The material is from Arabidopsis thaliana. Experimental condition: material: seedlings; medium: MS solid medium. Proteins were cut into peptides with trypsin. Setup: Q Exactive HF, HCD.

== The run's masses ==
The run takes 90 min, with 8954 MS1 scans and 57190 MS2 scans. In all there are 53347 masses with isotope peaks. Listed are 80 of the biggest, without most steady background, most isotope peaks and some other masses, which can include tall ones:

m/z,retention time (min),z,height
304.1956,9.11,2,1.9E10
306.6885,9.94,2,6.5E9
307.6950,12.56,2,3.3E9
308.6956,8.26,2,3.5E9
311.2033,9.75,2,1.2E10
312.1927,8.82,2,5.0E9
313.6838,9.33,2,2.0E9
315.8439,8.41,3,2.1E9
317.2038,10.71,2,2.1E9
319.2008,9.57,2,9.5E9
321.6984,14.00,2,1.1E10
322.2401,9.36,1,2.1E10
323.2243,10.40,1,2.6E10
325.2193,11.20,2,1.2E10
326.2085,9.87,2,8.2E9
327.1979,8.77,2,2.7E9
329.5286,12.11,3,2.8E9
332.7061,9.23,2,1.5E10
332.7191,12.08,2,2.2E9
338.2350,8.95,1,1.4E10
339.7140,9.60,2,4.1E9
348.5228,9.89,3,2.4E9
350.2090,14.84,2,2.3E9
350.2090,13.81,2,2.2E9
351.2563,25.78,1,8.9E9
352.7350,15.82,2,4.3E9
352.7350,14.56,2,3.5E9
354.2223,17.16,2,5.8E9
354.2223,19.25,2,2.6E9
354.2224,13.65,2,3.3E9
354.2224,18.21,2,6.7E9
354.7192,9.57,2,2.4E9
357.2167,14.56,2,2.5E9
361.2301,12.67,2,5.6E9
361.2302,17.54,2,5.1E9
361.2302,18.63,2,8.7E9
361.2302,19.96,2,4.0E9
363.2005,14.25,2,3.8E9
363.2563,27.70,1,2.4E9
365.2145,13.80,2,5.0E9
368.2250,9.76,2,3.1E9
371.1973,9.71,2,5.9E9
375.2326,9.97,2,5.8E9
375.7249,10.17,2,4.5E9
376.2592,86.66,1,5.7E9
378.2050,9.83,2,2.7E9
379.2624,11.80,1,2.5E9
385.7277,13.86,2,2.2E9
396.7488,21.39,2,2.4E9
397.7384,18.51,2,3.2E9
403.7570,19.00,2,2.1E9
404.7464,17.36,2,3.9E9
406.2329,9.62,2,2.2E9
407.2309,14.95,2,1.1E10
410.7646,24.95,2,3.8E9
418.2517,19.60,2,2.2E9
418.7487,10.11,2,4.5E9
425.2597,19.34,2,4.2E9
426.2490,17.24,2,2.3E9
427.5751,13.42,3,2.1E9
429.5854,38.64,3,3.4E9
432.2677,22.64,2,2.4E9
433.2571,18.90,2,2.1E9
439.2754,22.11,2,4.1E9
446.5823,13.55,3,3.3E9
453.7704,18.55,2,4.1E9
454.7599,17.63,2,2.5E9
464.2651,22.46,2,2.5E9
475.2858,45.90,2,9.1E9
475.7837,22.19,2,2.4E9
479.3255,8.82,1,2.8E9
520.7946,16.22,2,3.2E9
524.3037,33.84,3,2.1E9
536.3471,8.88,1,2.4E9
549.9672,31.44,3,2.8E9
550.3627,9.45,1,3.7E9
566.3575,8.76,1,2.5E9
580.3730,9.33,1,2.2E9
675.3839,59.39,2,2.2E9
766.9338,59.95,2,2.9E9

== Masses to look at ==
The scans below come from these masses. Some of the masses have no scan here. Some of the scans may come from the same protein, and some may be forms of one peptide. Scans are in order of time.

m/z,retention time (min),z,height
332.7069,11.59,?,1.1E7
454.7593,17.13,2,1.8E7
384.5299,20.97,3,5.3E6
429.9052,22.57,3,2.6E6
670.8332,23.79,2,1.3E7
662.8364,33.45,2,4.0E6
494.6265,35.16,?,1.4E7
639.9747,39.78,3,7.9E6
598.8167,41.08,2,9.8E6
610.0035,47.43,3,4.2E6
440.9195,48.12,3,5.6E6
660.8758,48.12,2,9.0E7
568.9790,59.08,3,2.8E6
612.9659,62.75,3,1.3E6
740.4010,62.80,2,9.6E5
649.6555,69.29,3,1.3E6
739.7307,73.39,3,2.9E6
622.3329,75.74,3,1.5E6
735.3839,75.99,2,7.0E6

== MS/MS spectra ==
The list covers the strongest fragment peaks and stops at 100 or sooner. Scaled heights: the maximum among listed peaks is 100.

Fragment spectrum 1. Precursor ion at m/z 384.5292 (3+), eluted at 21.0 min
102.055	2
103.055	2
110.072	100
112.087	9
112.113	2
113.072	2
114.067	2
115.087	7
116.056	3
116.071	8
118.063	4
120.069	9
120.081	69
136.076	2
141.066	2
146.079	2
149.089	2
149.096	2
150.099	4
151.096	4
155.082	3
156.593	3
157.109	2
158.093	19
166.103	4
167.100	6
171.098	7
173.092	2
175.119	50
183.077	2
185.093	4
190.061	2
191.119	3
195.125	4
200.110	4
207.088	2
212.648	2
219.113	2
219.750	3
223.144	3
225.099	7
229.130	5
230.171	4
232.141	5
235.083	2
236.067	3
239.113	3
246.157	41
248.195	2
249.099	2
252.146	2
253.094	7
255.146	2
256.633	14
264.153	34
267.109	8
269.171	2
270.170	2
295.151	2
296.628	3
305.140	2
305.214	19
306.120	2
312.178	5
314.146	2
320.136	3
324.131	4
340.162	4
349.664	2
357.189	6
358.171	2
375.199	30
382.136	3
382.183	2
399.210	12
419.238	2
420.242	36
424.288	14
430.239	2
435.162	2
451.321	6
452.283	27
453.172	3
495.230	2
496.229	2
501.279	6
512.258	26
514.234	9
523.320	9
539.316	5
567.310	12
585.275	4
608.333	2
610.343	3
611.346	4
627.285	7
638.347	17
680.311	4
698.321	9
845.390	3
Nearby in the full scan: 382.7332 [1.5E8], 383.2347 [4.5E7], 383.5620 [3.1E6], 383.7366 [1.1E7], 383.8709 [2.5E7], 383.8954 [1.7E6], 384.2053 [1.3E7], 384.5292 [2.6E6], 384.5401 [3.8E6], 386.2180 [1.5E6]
Proposed sequence: [+304.2071]-DFADSHR [99%]
From: ARM repeat superfamily protein (At1g12930, F4HNZ9)
Fragment assignments: 110.07 H immonium, 120.08 F immonium, 175.12 y1, 420.24 b1, 305.21 whole tag, 158.09 y1-NH3, 638.35 b3, 399.21 y3, 567.31 b2, 514.23 y4, 112.09 R-NH3 immonium, 225.10 SH internal, 539.32 a2, 312.18 y2, 585.28 y5, 200.11 y3^2+, 156.59 y2^2+, 191.12 FA-CO internal, 295.15 y2-NH3, 496.23 y4-H2O, 157.11 y1-H2O, 219.11 FA internal, 207.09 SH-H2O internal, 382.18 y3-NH3
Looks chimeric with: [+304.2071]-FADHEAR [z=3] - 246.16 y2, 375.20 y3, 512.26 y4, 523.32 b2, 627.29 y5, 698.32 y6

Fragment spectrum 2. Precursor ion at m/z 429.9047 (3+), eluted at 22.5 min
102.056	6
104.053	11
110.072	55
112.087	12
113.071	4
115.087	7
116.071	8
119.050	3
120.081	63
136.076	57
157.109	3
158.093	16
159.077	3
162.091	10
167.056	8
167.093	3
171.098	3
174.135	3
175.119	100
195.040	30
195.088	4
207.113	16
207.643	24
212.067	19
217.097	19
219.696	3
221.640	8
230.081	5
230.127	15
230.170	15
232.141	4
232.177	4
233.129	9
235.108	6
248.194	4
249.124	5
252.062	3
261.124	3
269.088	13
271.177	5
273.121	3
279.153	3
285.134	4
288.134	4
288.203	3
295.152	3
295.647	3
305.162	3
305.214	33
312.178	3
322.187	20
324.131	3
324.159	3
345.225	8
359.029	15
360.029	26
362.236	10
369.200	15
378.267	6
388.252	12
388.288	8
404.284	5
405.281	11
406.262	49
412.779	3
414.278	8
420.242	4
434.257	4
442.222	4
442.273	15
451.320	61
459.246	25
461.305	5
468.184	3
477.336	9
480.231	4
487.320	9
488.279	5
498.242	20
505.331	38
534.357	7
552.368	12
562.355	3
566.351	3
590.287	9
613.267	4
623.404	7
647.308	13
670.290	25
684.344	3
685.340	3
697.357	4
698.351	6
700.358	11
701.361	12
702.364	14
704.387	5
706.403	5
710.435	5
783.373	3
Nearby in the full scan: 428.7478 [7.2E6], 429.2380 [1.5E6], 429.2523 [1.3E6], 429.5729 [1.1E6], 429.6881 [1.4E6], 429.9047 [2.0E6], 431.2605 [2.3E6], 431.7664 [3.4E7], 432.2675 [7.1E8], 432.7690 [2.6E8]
Proposed sequence: [+304.2071]-TVIGDEGHR [99%]
From: ABC transporter G family member 19 (ABCG19, Q9M3D6) (or a close relative)
Fragment assignments: 175.12 y1, 110.07 H immonium, 406.26 b1, 505.33 b2, 305.21 whole tag, 670.29 y6, 498.24 y4, 158.09 y1-NH3, 369.20 y3, 112.09 R-NH3 immonium, 477.34 a2, 487.32 b2-H2O, 102.06 E immonium, 378.27 a1, 613.27 y5, 480.23 y4-H2O, 783.37 y7, 295.15 y2-NH3, 312.18 y2, 157.11 y1-H2O, 324.13 EGH internal

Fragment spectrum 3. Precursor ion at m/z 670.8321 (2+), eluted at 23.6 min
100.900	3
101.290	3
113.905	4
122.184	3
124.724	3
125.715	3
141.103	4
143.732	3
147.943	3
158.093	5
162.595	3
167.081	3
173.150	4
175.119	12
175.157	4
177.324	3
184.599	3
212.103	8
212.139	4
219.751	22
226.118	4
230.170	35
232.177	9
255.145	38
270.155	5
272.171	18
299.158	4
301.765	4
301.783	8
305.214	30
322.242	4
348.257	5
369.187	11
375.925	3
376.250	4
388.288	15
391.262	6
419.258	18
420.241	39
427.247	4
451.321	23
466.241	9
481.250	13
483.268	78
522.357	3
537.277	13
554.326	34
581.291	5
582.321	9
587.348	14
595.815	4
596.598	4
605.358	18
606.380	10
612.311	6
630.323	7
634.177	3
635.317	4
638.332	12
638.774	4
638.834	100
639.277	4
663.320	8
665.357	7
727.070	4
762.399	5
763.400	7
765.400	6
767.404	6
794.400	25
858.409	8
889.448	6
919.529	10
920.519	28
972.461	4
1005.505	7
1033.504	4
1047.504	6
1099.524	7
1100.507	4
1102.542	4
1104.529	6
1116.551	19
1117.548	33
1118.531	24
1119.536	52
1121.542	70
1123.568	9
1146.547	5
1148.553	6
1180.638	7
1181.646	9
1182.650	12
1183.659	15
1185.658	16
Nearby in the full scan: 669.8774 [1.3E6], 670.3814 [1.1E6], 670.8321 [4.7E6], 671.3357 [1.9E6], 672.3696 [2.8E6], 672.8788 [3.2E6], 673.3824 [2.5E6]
Proposed sequence: [+304.2071]-NYM[+15.9949]EPNPR [99%]
From: Proteasome subunit beta type-7-A (PBB1, O23710) (or a close relative)
Fragment assignments: 638.83 parent-CH4SO^2+, 483.27 y4, 255.15 y2-NH3, 554.33 a2, 305.21 whole tag, 794.40 b4-CH4SO, 272.17 y2, 419.26 b1, 175.12 y1, 369.19 y3-NH3, 466.24 y4-NH3, 582.32 b2, 858.41 y7-CH4SO, 665.36 b3-CH4SO, 391.26 a1, 612.31 y5, 158.09 y1-NH3, 1102.54 b7-CH4SO

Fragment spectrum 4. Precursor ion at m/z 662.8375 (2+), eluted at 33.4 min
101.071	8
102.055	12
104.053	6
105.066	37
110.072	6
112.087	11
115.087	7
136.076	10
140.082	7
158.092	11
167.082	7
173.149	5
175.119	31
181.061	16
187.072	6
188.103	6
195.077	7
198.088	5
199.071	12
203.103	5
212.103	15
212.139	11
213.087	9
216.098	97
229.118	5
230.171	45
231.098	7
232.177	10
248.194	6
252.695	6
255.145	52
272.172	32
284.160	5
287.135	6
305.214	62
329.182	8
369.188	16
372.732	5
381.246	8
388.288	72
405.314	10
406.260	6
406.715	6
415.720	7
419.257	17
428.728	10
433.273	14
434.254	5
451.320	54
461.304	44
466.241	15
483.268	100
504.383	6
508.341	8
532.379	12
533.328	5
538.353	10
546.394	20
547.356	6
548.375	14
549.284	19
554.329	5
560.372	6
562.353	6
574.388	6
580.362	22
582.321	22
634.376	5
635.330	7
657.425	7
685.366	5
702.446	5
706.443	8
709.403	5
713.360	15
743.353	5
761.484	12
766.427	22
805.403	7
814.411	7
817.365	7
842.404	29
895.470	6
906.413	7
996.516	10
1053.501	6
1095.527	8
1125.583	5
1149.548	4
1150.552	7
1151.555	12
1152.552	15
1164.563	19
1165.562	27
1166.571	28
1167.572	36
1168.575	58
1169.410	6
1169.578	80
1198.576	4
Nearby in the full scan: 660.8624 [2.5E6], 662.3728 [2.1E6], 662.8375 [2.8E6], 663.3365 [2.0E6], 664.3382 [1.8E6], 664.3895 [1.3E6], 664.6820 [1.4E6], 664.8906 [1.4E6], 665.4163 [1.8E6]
Against scan 3, the neutral mass is about 15.99 Da lighter. Shared peaks include that scan's b1, b2, y1, y2 and y4.
Proposed sequence: [+304.2071]-NYMEPNPR [99%]
From: Proteasome subunit beta type-7-A (PBB1, O23710) (or a close relative)
Fragment assignments: 483.27 y4, 305.21 whole tag, 255.15 y2-NH3, 272.17 y2, 175.12 y1, 842.40 b4, 582.32 b2, 419.26 b1, 369.19 y3-NH3, 713.36 b3, 466.24 y4-NH3, 102.06 E immonium, 112.09 R-NH3 immonium, 158.09 y1-NH3, 136.08 Y immonium, 1150.55 b7, 906.41 y7, 814.41 a4, 104.05 M immonium, 1053.50 b6, 554.33 a2, 685.37 a3, 743.35 y6

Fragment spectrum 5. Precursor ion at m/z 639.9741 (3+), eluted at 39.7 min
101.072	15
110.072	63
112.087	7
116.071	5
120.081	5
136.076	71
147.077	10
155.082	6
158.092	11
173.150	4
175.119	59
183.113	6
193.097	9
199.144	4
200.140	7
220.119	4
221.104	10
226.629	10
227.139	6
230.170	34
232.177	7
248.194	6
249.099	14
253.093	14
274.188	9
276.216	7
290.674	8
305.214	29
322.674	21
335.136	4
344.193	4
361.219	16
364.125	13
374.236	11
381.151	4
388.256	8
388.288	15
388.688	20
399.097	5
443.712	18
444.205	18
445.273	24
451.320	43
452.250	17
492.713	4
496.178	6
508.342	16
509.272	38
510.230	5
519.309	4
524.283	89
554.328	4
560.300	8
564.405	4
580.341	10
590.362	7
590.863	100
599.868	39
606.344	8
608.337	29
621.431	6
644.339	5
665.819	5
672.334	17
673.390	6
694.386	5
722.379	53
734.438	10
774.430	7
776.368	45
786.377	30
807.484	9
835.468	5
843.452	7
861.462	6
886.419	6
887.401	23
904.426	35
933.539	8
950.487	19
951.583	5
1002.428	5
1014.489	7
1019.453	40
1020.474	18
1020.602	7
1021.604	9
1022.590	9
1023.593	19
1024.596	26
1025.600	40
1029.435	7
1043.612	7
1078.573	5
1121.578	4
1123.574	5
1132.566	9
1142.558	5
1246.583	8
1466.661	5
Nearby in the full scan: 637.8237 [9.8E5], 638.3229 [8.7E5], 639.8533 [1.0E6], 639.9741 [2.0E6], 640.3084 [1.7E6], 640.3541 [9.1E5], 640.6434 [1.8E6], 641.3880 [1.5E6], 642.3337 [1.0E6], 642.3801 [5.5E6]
Proposed sequence: [+304.2071]-M[+15.9949]GYNIDQHDYSVR [99%]
From: Translation initiation factor IF3-2, chloroplastic (IF3-2, O82234) (or a close relative)
Fragment assignments: 524.28 y4, 136.08 Y immonium, 110.07 H immonium, 175.12 y1, 722.38 b4-CH4SO, 776.37 y6, 1019.45 y8, 509.27 b2, 904.43 y7, 786.38 b4, 305.21 whole tag, 608.34 b3-CH4SO, 445.27 b2-CH4SO, 887.40 y7-NH3, 388.69 y6^2+, 950.49 b6-CH4SO, 443.71 y7-H2O^2+, 444.21 y7-NH3^2+, 672.33 b3, 452.25 b1, 361.22 y3, 101.07 Q immonium, 253.09 HD internal, 158.09 y1-NH3, 274.19 y2, 1246.58 y10, 112.09 R-NH3 immonium, 1014.49 b6, 496.18 DQHD internal, 886.42 y7-H2O, 1002.43 y8-NH3, 835.47 b5-CH4SO, 644.34 a3, 1466.66 y12, 510.23 y8^2+, 381.15 DQH internal, 344.19 y3-NH3, 335.14 GYN internal

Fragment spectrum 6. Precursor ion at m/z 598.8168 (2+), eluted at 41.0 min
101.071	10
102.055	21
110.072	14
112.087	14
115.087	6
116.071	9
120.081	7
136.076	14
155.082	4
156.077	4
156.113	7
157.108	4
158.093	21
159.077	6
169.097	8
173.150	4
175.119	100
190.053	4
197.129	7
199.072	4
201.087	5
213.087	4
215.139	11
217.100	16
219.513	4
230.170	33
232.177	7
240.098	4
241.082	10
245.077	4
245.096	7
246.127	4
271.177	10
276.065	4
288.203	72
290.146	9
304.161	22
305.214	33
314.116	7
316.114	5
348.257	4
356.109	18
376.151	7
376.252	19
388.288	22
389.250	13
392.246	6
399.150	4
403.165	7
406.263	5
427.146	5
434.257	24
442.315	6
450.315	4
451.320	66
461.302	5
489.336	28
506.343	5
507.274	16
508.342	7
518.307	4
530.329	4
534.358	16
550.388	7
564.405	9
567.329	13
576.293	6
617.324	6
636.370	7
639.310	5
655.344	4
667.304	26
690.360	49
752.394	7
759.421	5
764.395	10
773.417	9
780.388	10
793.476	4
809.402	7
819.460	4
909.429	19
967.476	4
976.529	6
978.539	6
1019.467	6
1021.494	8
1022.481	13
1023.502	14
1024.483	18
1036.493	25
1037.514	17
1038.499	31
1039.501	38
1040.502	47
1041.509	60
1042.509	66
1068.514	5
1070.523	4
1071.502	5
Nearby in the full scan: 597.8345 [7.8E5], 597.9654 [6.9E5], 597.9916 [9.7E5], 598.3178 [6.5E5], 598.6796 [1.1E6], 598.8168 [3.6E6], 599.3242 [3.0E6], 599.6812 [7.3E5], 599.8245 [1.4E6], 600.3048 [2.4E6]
Proposed sequence: [+304.2071]-SDC[+57.0215]IELR [98%]
From: Ribose-phosphate pyrophosphokinase 3, chloroplastic (PRS3, Q93Z66)
Fragment assignments: 175.12 y1, 288.20 y2, 690.36 y5, 305.21 whole tag, 667.30 b3, 102.06 E immonium, 158.09 y1-NH3, 909.43 b5, 507.27 b2, 112.09 R-NH3 immonium, 780.39 b4, 271.18 y2-NH3, 403.17 C[+57.0215]IE internal, 752.39 a4, 392.25 b1, 639.31 a3, 157.11 y1-H2O, 530.33 y4

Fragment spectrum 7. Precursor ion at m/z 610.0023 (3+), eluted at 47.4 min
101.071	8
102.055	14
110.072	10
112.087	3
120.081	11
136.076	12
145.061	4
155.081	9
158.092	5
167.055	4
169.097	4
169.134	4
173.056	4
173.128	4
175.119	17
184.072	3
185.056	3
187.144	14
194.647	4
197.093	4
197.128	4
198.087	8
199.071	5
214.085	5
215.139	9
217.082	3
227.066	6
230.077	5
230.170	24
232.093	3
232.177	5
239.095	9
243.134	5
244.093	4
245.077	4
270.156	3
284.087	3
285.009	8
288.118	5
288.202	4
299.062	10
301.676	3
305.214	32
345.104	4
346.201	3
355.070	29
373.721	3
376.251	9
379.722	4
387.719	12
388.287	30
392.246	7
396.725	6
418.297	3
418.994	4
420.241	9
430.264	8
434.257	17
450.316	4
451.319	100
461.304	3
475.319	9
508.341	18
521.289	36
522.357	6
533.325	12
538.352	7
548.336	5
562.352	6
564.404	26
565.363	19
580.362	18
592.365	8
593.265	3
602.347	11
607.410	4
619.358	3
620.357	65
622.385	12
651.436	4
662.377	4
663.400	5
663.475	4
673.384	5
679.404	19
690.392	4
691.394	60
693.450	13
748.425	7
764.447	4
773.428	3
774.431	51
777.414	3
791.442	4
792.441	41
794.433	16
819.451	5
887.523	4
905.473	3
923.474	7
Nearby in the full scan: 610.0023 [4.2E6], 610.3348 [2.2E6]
Proposed sequence: [+304.2071]-SEVATIEDGGNK[+304.2071] [99%]
From: PWWP domain-containing protein 3 (PDP3, Q9FNE4)
Fragment assignments: 451.32 y1, 620.36 b3, 691.39 b4, 774.43 b5-H2O, 792.44 b5, 521.29 b2, 305.21 whole tag, 679.40 y4, 565.36 y2, 794.43 y5, 187.14 TI-CO internal, 102.06 E immonium, 622.39 y3, 602.35 b3-H2O, 215.14 TI internal, 592.37 a3, 392.25 b1, 923.47 y6, 227.07 ED-H2O internal, 243.13 IE internal, 663.40 a4, 673.38 b4-H2O, 230.08 DGG internal, 548.34 y2-NH3, 197.13 TI-H2O internal, 662.38 y4-NH3, 145.06 DG-CO internal, 173.06 DG internal, 764.45 a5, 245.08 ED internal, 887.52 b6-H2O, 217.08 ED-CO internal

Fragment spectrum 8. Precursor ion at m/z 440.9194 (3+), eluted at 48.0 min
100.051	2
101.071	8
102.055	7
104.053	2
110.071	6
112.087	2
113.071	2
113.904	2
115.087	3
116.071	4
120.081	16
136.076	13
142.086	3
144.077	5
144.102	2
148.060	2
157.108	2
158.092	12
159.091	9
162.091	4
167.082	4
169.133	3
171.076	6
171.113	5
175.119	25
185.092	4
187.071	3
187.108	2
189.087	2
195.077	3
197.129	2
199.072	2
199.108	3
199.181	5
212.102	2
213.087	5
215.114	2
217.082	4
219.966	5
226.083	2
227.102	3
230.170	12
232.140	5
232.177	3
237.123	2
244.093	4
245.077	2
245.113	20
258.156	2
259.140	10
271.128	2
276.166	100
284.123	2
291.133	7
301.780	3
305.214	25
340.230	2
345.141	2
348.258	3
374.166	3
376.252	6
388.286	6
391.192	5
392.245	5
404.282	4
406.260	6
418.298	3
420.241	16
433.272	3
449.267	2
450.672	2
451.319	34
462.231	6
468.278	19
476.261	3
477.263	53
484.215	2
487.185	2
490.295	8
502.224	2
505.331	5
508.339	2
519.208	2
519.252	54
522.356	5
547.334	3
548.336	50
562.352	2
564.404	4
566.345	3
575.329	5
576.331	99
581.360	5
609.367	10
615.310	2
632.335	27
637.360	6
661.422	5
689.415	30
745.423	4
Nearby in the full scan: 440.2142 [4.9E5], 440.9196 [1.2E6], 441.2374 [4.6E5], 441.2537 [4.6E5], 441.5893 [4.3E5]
Proposed sequence: [+304.2071]-DGVILGADTR [99%]
From: Proteasome subunit beta type-7-A (PBB1, O23710) (or a close relative)
Fragment assignments: 276.17 y2, 576.33 b3, 519.25 y5, 477.26 b2, 548.34 a3, 689.42 b4, 632.34 y6, 175.12 y1, 305.21 whole tag, 420.24 b1, 158.09 y1-NH3, 259.14 y2-NH3, 462.23 y4, 171.11 LG internal, 661.42 a4, 391.19 y3, 392.25 a1, 745.42 y7, 217.08 DT internal, 244.09 GAD internal, 187.07 AD internal, 374.17 y3-NH3, 112.09 R-NH3 immonium, 449.27 a2, 502.22 y5-NH3, 258.16 y2-H2O, 157.11 y1-H2O, 189.09 DT-CO internal, 199.07 DT-H2O internal, 615.31 y6-NH3, 345.14 GADT internal

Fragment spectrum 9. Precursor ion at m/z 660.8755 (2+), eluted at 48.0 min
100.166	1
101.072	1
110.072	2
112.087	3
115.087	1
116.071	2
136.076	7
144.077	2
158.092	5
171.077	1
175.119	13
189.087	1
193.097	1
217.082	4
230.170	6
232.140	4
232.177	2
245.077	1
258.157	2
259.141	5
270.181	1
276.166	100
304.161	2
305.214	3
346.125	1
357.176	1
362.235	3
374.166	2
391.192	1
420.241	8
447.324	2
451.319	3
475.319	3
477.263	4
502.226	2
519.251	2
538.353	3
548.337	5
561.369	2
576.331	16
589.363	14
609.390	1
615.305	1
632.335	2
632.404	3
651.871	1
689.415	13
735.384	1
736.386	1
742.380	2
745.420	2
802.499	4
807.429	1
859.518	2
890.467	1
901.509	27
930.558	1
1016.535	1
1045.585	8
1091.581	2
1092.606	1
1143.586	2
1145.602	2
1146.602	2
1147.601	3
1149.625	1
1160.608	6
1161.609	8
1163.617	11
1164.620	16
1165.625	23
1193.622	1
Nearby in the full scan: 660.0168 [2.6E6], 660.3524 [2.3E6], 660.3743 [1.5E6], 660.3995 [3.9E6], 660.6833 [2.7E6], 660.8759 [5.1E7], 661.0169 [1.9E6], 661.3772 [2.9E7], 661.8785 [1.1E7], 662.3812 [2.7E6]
The same neutral mass as scan 8, in a different charge state and at about the same time. Recurring here: scan 8's b3, b4, y1, y2, y3, y5, y6 and y7.
Proposed sequence: [+304.2071]-DGVILGADTR [99%]
From: Proteasome subunit beta type-7-A (PBB1, O23710) (or a close relative)
Fragment assignments: 276.17 y2, 901.51 y9, 576.33 b3, 689.42 b4, 175.12 y1, 1045.59 b8, 420.24 b1, 259.14 y2-NH3, 548.34 a3, 158.09 y1-NH3, 802.50 b5, 217.08 DT internal, 477.26 b2, 305.21 whole tag, 112.09 R-NH3 immonium, 859.52 b6, 632.34 y6, 745.42 y7, 374.17 y3-NH3, 258.16 y2-H2O, 519.25 y5, 502.23 y5-NH3, 189.09 DT-CO internal, 930.56 b7, 391.19 y3, 270.18 GVI internal, 615.31 y6-NH3, 357.18 LGAD internal, 651.87 parent-H2O^2+

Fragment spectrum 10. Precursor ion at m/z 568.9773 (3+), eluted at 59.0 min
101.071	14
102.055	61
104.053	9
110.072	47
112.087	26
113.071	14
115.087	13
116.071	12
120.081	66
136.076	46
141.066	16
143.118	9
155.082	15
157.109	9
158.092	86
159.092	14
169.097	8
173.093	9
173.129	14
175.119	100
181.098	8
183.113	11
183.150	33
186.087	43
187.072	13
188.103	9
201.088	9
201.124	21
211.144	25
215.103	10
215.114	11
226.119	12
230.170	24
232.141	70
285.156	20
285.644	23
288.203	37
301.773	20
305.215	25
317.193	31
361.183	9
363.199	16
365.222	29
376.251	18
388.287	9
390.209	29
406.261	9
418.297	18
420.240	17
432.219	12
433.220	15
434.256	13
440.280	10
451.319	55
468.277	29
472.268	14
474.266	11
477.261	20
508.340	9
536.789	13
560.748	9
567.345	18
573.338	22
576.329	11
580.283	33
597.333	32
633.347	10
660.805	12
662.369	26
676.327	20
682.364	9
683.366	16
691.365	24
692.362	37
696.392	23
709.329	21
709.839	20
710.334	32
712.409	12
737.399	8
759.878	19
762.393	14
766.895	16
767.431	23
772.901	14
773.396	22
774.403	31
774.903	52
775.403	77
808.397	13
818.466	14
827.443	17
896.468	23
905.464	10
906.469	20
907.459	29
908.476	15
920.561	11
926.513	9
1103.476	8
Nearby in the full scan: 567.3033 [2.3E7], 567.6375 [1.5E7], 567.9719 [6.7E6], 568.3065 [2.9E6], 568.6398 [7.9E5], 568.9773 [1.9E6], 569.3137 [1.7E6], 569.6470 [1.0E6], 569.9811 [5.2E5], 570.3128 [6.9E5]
Proposed sequence: [+304.2071]-AQEEVDRVLEGR [99%]
From: Carotene epsilon-monooxygenase, chloroplastic (CYP97C1, Q6TBX7)
Fragment assignments: 175.12 y1, 158.09 y1-NH3, 232.14 y2, 102.06 E immonium, 365.22 y6^2+, 112.09 R-NH3 immonium, 305.22 whole tag, 573.34 y5, 376.25 b1, 827.44 y7-NH3, 762.39 b4, 101.07 Q immonium, 472.27 y8^2+, 536.79 y9^2+, 712.41 y6-NH3, 474.27 y4, 215.11 y2-NH3, 633.35 b3, 361.18 y3, 926.51 y8-NH3, 157.11 y1-H2O, 181.10 y3^2+, 737.40 b10^2+

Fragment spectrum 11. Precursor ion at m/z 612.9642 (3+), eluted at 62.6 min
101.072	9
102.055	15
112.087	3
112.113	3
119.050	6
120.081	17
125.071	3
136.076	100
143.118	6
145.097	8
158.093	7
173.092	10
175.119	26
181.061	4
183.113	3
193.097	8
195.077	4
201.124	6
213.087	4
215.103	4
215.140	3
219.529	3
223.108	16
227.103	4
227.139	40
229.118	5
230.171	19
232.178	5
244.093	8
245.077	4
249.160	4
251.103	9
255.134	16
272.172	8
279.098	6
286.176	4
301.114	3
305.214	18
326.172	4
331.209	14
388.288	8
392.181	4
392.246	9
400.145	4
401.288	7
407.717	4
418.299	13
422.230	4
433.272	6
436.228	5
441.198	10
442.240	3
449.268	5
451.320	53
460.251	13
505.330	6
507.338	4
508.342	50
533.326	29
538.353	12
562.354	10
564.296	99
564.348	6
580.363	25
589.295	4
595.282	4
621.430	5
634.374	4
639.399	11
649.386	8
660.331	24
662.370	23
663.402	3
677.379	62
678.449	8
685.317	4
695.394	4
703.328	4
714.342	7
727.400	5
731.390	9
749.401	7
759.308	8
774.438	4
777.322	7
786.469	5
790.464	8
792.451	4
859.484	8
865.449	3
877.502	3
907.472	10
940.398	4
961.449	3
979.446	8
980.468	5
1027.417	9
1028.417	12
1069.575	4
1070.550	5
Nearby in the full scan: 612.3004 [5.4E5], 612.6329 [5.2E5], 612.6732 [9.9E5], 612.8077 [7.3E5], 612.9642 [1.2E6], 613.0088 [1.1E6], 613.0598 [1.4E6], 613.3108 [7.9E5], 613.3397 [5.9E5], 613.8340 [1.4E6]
Proposed sequence: none found

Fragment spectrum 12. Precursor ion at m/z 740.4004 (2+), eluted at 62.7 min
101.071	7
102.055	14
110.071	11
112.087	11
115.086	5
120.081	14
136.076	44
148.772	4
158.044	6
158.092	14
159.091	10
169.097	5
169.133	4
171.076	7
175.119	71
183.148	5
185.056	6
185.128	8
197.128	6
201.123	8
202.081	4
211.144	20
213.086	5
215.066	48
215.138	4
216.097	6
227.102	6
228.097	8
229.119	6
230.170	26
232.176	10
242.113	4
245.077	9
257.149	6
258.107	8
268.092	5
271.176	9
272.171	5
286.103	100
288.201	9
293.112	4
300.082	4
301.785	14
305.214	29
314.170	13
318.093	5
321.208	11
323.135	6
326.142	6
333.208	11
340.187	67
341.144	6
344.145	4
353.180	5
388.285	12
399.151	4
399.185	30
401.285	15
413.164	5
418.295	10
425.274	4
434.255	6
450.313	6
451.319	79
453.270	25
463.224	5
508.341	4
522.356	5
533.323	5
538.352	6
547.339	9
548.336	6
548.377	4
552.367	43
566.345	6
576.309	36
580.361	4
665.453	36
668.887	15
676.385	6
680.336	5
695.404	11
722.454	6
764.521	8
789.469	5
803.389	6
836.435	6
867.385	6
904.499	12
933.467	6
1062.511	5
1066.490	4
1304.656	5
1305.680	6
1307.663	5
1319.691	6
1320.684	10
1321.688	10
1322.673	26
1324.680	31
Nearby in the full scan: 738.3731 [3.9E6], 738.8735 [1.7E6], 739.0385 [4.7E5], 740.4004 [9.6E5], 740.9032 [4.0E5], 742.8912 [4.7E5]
Proposed sequence: [+304.2071]-LEELDLSSNR [90%]
From: Plant intracellular Ras-group-related LRR protein 3 (PIRL3, Q8W4Q3)
Fragment assignments: 175.12 y1, 576.31 y5, 305.21 whole tag, 102.06 E immonium, 158.09 y1-NH3, 904.50 b5, 112.09 R-NH3 immonium, 418.30 b1, 547.34 b2, 676.39 b3, 933.47 y8, 1305.68 b9, 789.47 b4, 463.22 y4, 1062.51 y9

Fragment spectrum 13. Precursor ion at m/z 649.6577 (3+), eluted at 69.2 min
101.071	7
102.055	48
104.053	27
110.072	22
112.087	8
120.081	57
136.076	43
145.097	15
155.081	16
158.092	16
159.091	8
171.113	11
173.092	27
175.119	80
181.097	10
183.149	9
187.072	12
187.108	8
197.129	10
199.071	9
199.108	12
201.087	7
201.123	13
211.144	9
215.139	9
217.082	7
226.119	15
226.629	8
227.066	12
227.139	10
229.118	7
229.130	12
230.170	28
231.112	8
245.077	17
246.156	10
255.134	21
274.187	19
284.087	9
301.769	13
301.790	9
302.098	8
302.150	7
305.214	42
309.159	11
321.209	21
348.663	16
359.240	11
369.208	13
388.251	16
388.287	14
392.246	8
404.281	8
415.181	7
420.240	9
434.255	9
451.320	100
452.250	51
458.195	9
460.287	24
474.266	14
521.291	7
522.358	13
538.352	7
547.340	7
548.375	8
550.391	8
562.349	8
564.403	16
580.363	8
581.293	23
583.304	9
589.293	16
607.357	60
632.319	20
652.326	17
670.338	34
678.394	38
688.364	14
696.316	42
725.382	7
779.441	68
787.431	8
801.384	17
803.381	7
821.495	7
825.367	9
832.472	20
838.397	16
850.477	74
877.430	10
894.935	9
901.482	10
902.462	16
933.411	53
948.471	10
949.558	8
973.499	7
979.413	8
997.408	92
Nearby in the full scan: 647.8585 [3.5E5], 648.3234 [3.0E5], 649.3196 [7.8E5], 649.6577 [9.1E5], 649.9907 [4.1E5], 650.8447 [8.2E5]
Proposed sequence: [+304.2071]-M[+15.9949]EDEGDVATAFTLAR at M+1 [99%]
From: Ribose-phosphate pyrophosphokinase 3, chloroplastic (PRS3, Q93Z66)
Fragment assignments: 997.41 b6, 175.12 y1, 850.48 y8, 779.44 y7, 607.36 y5, 120.08 F immonium, 933.41 b6-CH4SO, 452.25 b1, 102.06 E immonium, 305.21 whole tag, 696.32 b3, 678.39 y6, 104.05 M immonium, 460.29 y4, 581.29 b2, 632.32 b3-CH4SO, 832.47 y8-H2O, 158.09 y1-NH3, 229.13 y2-NH3, 359.24 y3, 246.16 y2, 825.37 b4, 284.09 DEG-H2O internal, 302.10 DEG internal, 112.09 R-NH3 immonium

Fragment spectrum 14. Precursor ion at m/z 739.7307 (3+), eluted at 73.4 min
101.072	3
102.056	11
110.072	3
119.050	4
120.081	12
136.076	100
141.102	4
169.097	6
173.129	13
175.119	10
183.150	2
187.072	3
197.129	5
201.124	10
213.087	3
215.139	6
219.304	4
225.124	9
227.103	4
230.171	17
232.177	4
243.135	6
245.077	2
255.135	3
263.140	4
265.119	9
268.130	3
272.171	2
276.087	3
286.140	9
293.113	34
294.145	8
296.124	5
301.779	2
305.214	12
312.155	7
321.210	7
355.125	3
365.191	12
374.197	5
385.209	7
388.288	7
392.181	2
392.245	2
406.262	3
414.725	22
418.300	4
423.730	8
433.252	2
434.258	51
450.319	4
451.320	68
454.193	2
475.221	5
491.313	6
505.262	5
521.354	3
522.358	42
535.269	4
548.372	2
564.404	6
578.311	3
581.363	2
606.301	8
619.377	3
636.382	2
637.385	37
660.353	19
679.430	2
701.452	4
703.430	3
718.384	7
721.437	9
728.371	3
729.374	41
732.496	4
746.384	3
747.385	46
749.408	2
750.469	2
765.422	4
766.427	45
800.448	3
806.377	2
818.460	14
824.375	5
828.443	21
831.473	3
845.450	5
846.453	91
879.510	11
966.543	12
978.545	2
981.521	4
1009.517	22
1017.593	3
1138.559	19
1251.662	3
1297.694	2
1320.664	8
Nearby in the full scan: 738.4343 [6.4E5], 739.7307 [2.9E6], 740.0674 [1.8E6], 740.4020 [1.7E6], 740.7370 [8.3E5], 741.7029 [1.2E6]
Proposed sequence: [+304.2071]-EPESVYELSIEDAK[+304.2071] [99%]
From: Probable glutathione peroxidase 8 (GPX8, Q8LBU2)
Fragment assignments: 136.08 Y immonium, 846.45 b5, 451.32 y1, 434.26 b1, 747.39 b4, 766.43 y4, 522.36 y2, 729.37 b4-H2O, 637.39 y3, 293.11 YE internal, 1009.52 b6, 828.44 b5-H2O, 660.35 b3, 1138.56 b7, 818.46 a5, 173.13 LS-CO internal, 305.21 whole tag, 966.54 y6, 102.06 E immonium, 879.51 y5, 201.12 LS internal, 265.12 YE-CO internal, 225.12 EL-H2O internal, 1320.66 b9-H2O, 243.14 EL internal, 215.14 EL-CO internal, 263.14 VY internal, 227.10 PE internal, 981.52 a6, 619.38 y3-H2O, 406.26 a1, 187.07 DA internal, 392.18 VYE internal, 245.08 ED internal, 749.41 y4-NH3

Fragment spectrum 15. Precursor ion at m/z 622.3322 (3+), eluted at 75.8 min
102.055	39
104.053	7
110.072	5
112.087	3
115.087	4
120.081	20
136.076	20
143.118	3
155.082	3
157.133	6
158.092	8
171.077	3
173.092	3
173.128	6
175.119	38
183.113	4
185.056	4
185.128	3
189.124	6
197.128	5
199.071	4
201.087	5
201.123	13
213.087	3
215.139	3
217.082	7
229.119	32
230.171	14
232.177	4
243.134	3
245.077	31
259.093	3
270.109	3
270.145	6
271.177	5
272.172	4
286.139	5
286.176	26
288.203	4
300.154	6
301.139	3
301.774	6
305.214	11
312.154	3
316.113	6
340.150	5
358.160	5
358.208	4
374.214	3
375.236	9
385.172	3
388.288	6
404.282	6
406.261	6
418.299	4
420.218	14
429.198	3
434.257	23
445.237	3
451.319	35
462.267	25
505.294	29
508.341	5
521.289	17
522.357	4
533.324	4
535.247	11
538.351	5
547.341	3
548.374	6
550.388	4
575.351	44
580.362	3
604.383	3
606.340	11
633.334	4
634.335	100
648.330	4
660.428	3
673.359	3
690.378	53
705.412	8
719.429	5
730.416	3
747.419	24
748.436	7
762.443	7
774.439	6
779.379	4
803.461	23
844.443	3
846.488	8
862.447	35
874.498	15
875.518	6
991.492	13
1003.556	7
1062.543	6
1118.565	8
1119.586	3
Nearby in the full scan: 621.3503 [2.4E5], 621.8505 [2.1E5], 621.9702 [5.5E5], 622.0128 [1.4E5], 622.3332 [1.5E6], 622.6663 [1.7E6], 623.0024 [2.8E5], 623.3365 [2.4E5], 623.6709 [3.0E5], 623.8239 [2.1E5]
Proposed sequence: [+304.2071]-EAEIDEALDISSIR [99%]
From: Translation initiation factor IF3-2, chloroplastic (IF3-2, O82234)
Fragment assignments: 634.34 b3, 690.38 y6, 575.35 y5, 102.06 E immonium, 175.12 y1, 862.45 b5, 229.12 ID internal, 245.08 DE internal, 505.29 b2, 462.27 y4, 747.42 b4, 803.46 y7, 434.26 b1, 874.50 y8, 991.49 b6, 201.12 IS internal, 305.21 whole tag, 606.34 a3, 375.24 y3, 1118.57 y10, 158.09 y1-NH3, 217.08 DE-CO internal, 300.15 ALD internal, 316.11 DEA internal, 406.26 a1, 173.13 IS-CO internal, 157.13 AL-CO internal, 271.18 y2-NH3, 358.16 EID internal, 201.09 AE internal, 719.43 a4, 340.15 EID-H2O internal, 288.20 y2, 358.21 y3-NH3, 183.11 IS-H2O internal, 173.09 AE-CO internal, 429.20 AEID internal, 185.13 AL internal, 243.13 EI internal, 112.09 R-NH3 immonium, 844.44 b5-H2O, 445.24 y4-NH3, 215.14 EI-CO internal

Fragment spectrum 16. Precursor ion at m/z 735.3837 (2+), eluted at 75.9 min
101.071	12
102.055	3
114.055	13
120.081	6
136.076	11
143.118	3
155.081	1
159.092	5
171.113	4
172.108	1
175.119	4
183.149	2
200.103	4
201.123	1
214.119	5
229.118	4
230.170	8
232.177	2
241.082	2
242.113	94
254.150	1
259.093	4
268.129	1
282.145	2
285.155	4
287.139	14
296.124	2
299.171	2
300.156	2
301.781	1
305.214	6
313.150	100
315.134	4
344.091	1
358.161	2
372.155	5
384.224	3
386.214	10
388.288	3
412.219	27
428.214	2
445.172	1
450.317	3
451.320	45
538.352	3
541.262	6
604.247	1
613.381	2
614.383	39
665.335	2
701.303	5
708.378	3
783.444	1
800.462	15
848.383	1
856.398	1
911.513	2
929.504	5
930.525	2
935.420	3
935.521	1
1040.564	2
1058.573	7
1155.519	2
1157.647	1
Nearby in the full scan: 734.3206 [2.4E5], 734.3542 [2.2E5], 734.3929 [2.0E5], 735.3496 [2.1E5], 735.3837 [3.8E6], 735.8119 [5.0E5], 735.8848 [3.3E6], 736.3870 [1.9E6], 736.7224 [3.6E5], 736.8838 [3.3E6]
Proposed sequence: [+42.0106]-AQAVEEWYK[+304.2071] [99%]
From: Derlin-2.1 (DER2.1, Q8VZ96) (or a close relative)
Fragment assignments: 313.15 b3, 242.11 b2, 451.32 y1, 614.38 y2, 412.22 b4, 800.46 y3, 114.06 b1, 101.07 Q immonium, 136.08 Y immonium, 305.21 whole tag, 541.26 b5, 159.09 W immonium, 929.50 y4, 214.12 a2, 171.11 AV internal, 285.16 a3, 229.12 VE internal, 259.09 EE internal, 200.10 QA internal, 102.06 E immonium, 384.22 a4, 143.12 AV-CO internal, 296.12 b3-NH3, 358.16 VEE internal, 300.16 AVE internal, 299.17 QAV internal, 241.08 EE-H2O internal, 282.15 AVE-H2O internal, 428.21 QAVE internal, 201.12 VE-CO internal, 172.11 QA-CO internal, 445.17 EEW internal

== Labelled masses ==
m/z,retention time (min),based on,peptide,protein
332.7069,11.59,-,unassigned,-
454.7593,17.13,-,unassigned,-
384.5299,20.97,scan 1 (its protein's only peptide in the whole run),[+304.2071]-DFADSHR,ARM repeat superfamily protein (F4HNZ9) (rests on one peptide)
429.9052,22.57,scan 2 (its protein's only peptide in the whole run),[+304.2071]-TVIGDEGHR,ABCG19 (or a close relative) (rests on one peptide)
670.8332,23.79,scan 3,[+304.2071]-NYM[+15.9949]EPNPR,PBB1 (or a close relative)
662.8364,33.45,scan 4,[+304.2071]-NYMEPNPR,PBB1 (or a close relative)
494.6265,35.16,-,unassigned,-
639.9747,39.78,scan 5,[+304.2071]-M[+15.9949]GYNIDQHDYSVR,IF3-2 (or a close relative)
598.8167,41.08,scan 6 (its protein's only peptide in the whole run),[+304.2071]-SDC[+57.0215]IELR,PRS3 (rests on one peptide)
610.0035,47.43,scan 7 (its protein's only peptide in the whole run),[+304.2071]-SEVATIEDGGNK[+304.2071],PDP3 (rests on one peptide)
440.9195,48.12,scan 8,[+304.2071]-DGVILGADTR,PBB1 (or a close relative)
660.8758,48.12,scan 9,[+304.2071]-DGVILGADTR,PBB1 (or a close relative)
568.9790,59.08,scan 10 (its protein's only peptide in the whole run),[+304.2071]-AQEEVDRVLEGR,CYP97C1 (rests on one peptide)
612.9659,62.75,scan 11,unassigned,-
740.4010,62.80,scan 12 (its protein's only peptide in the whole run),[+304.2071]-LEELDLSSNR,PIRL3 (rests on one peptide)
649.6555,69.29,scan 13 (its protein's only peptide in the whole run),[+304.2071]-M[+15.9949]EDEGDVATAFTLAR at M+1,PRS3 (rests on one peptide)
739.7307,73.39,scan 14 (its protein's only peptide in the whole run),[+304.2071]-EPESVYELSIEDAK[+304.2071],GPX8 (rests on one peptide)
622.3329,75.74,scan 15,[+304.2071]-EAEIDEALDISSIR,IF3-2
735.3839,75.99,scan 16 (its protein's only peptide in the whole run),[+42.0106]-AQAVEEWYK[+304.2071],DER2.1 (or a close relative) (rests on one peptide)

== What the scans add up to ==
- Scans 3, 4, 8 and 9: 2 peptides of Proteasome subunit beta type-7-A (PBB1, O23710). These scans cover residues 49-58 and 227-234 of its 273 residues. Each could also come from a close relative.
- Scans 5 and 15: 2 peptides of Translation initiation factor IF3-2, chloroplastic (IF3-2, O82234). These scans cover residues 83-96 and 174-186 of its 312 residues. 1 of the peptides could also come from a close relative.
- Scans 6 and 13: 2 peptides of Ribose-phosphate pyrophosphokinase 3, chloroplastic (PRS3, Q93Z66). These scans cover residues 120-126 and 198-212 of its 411 residues.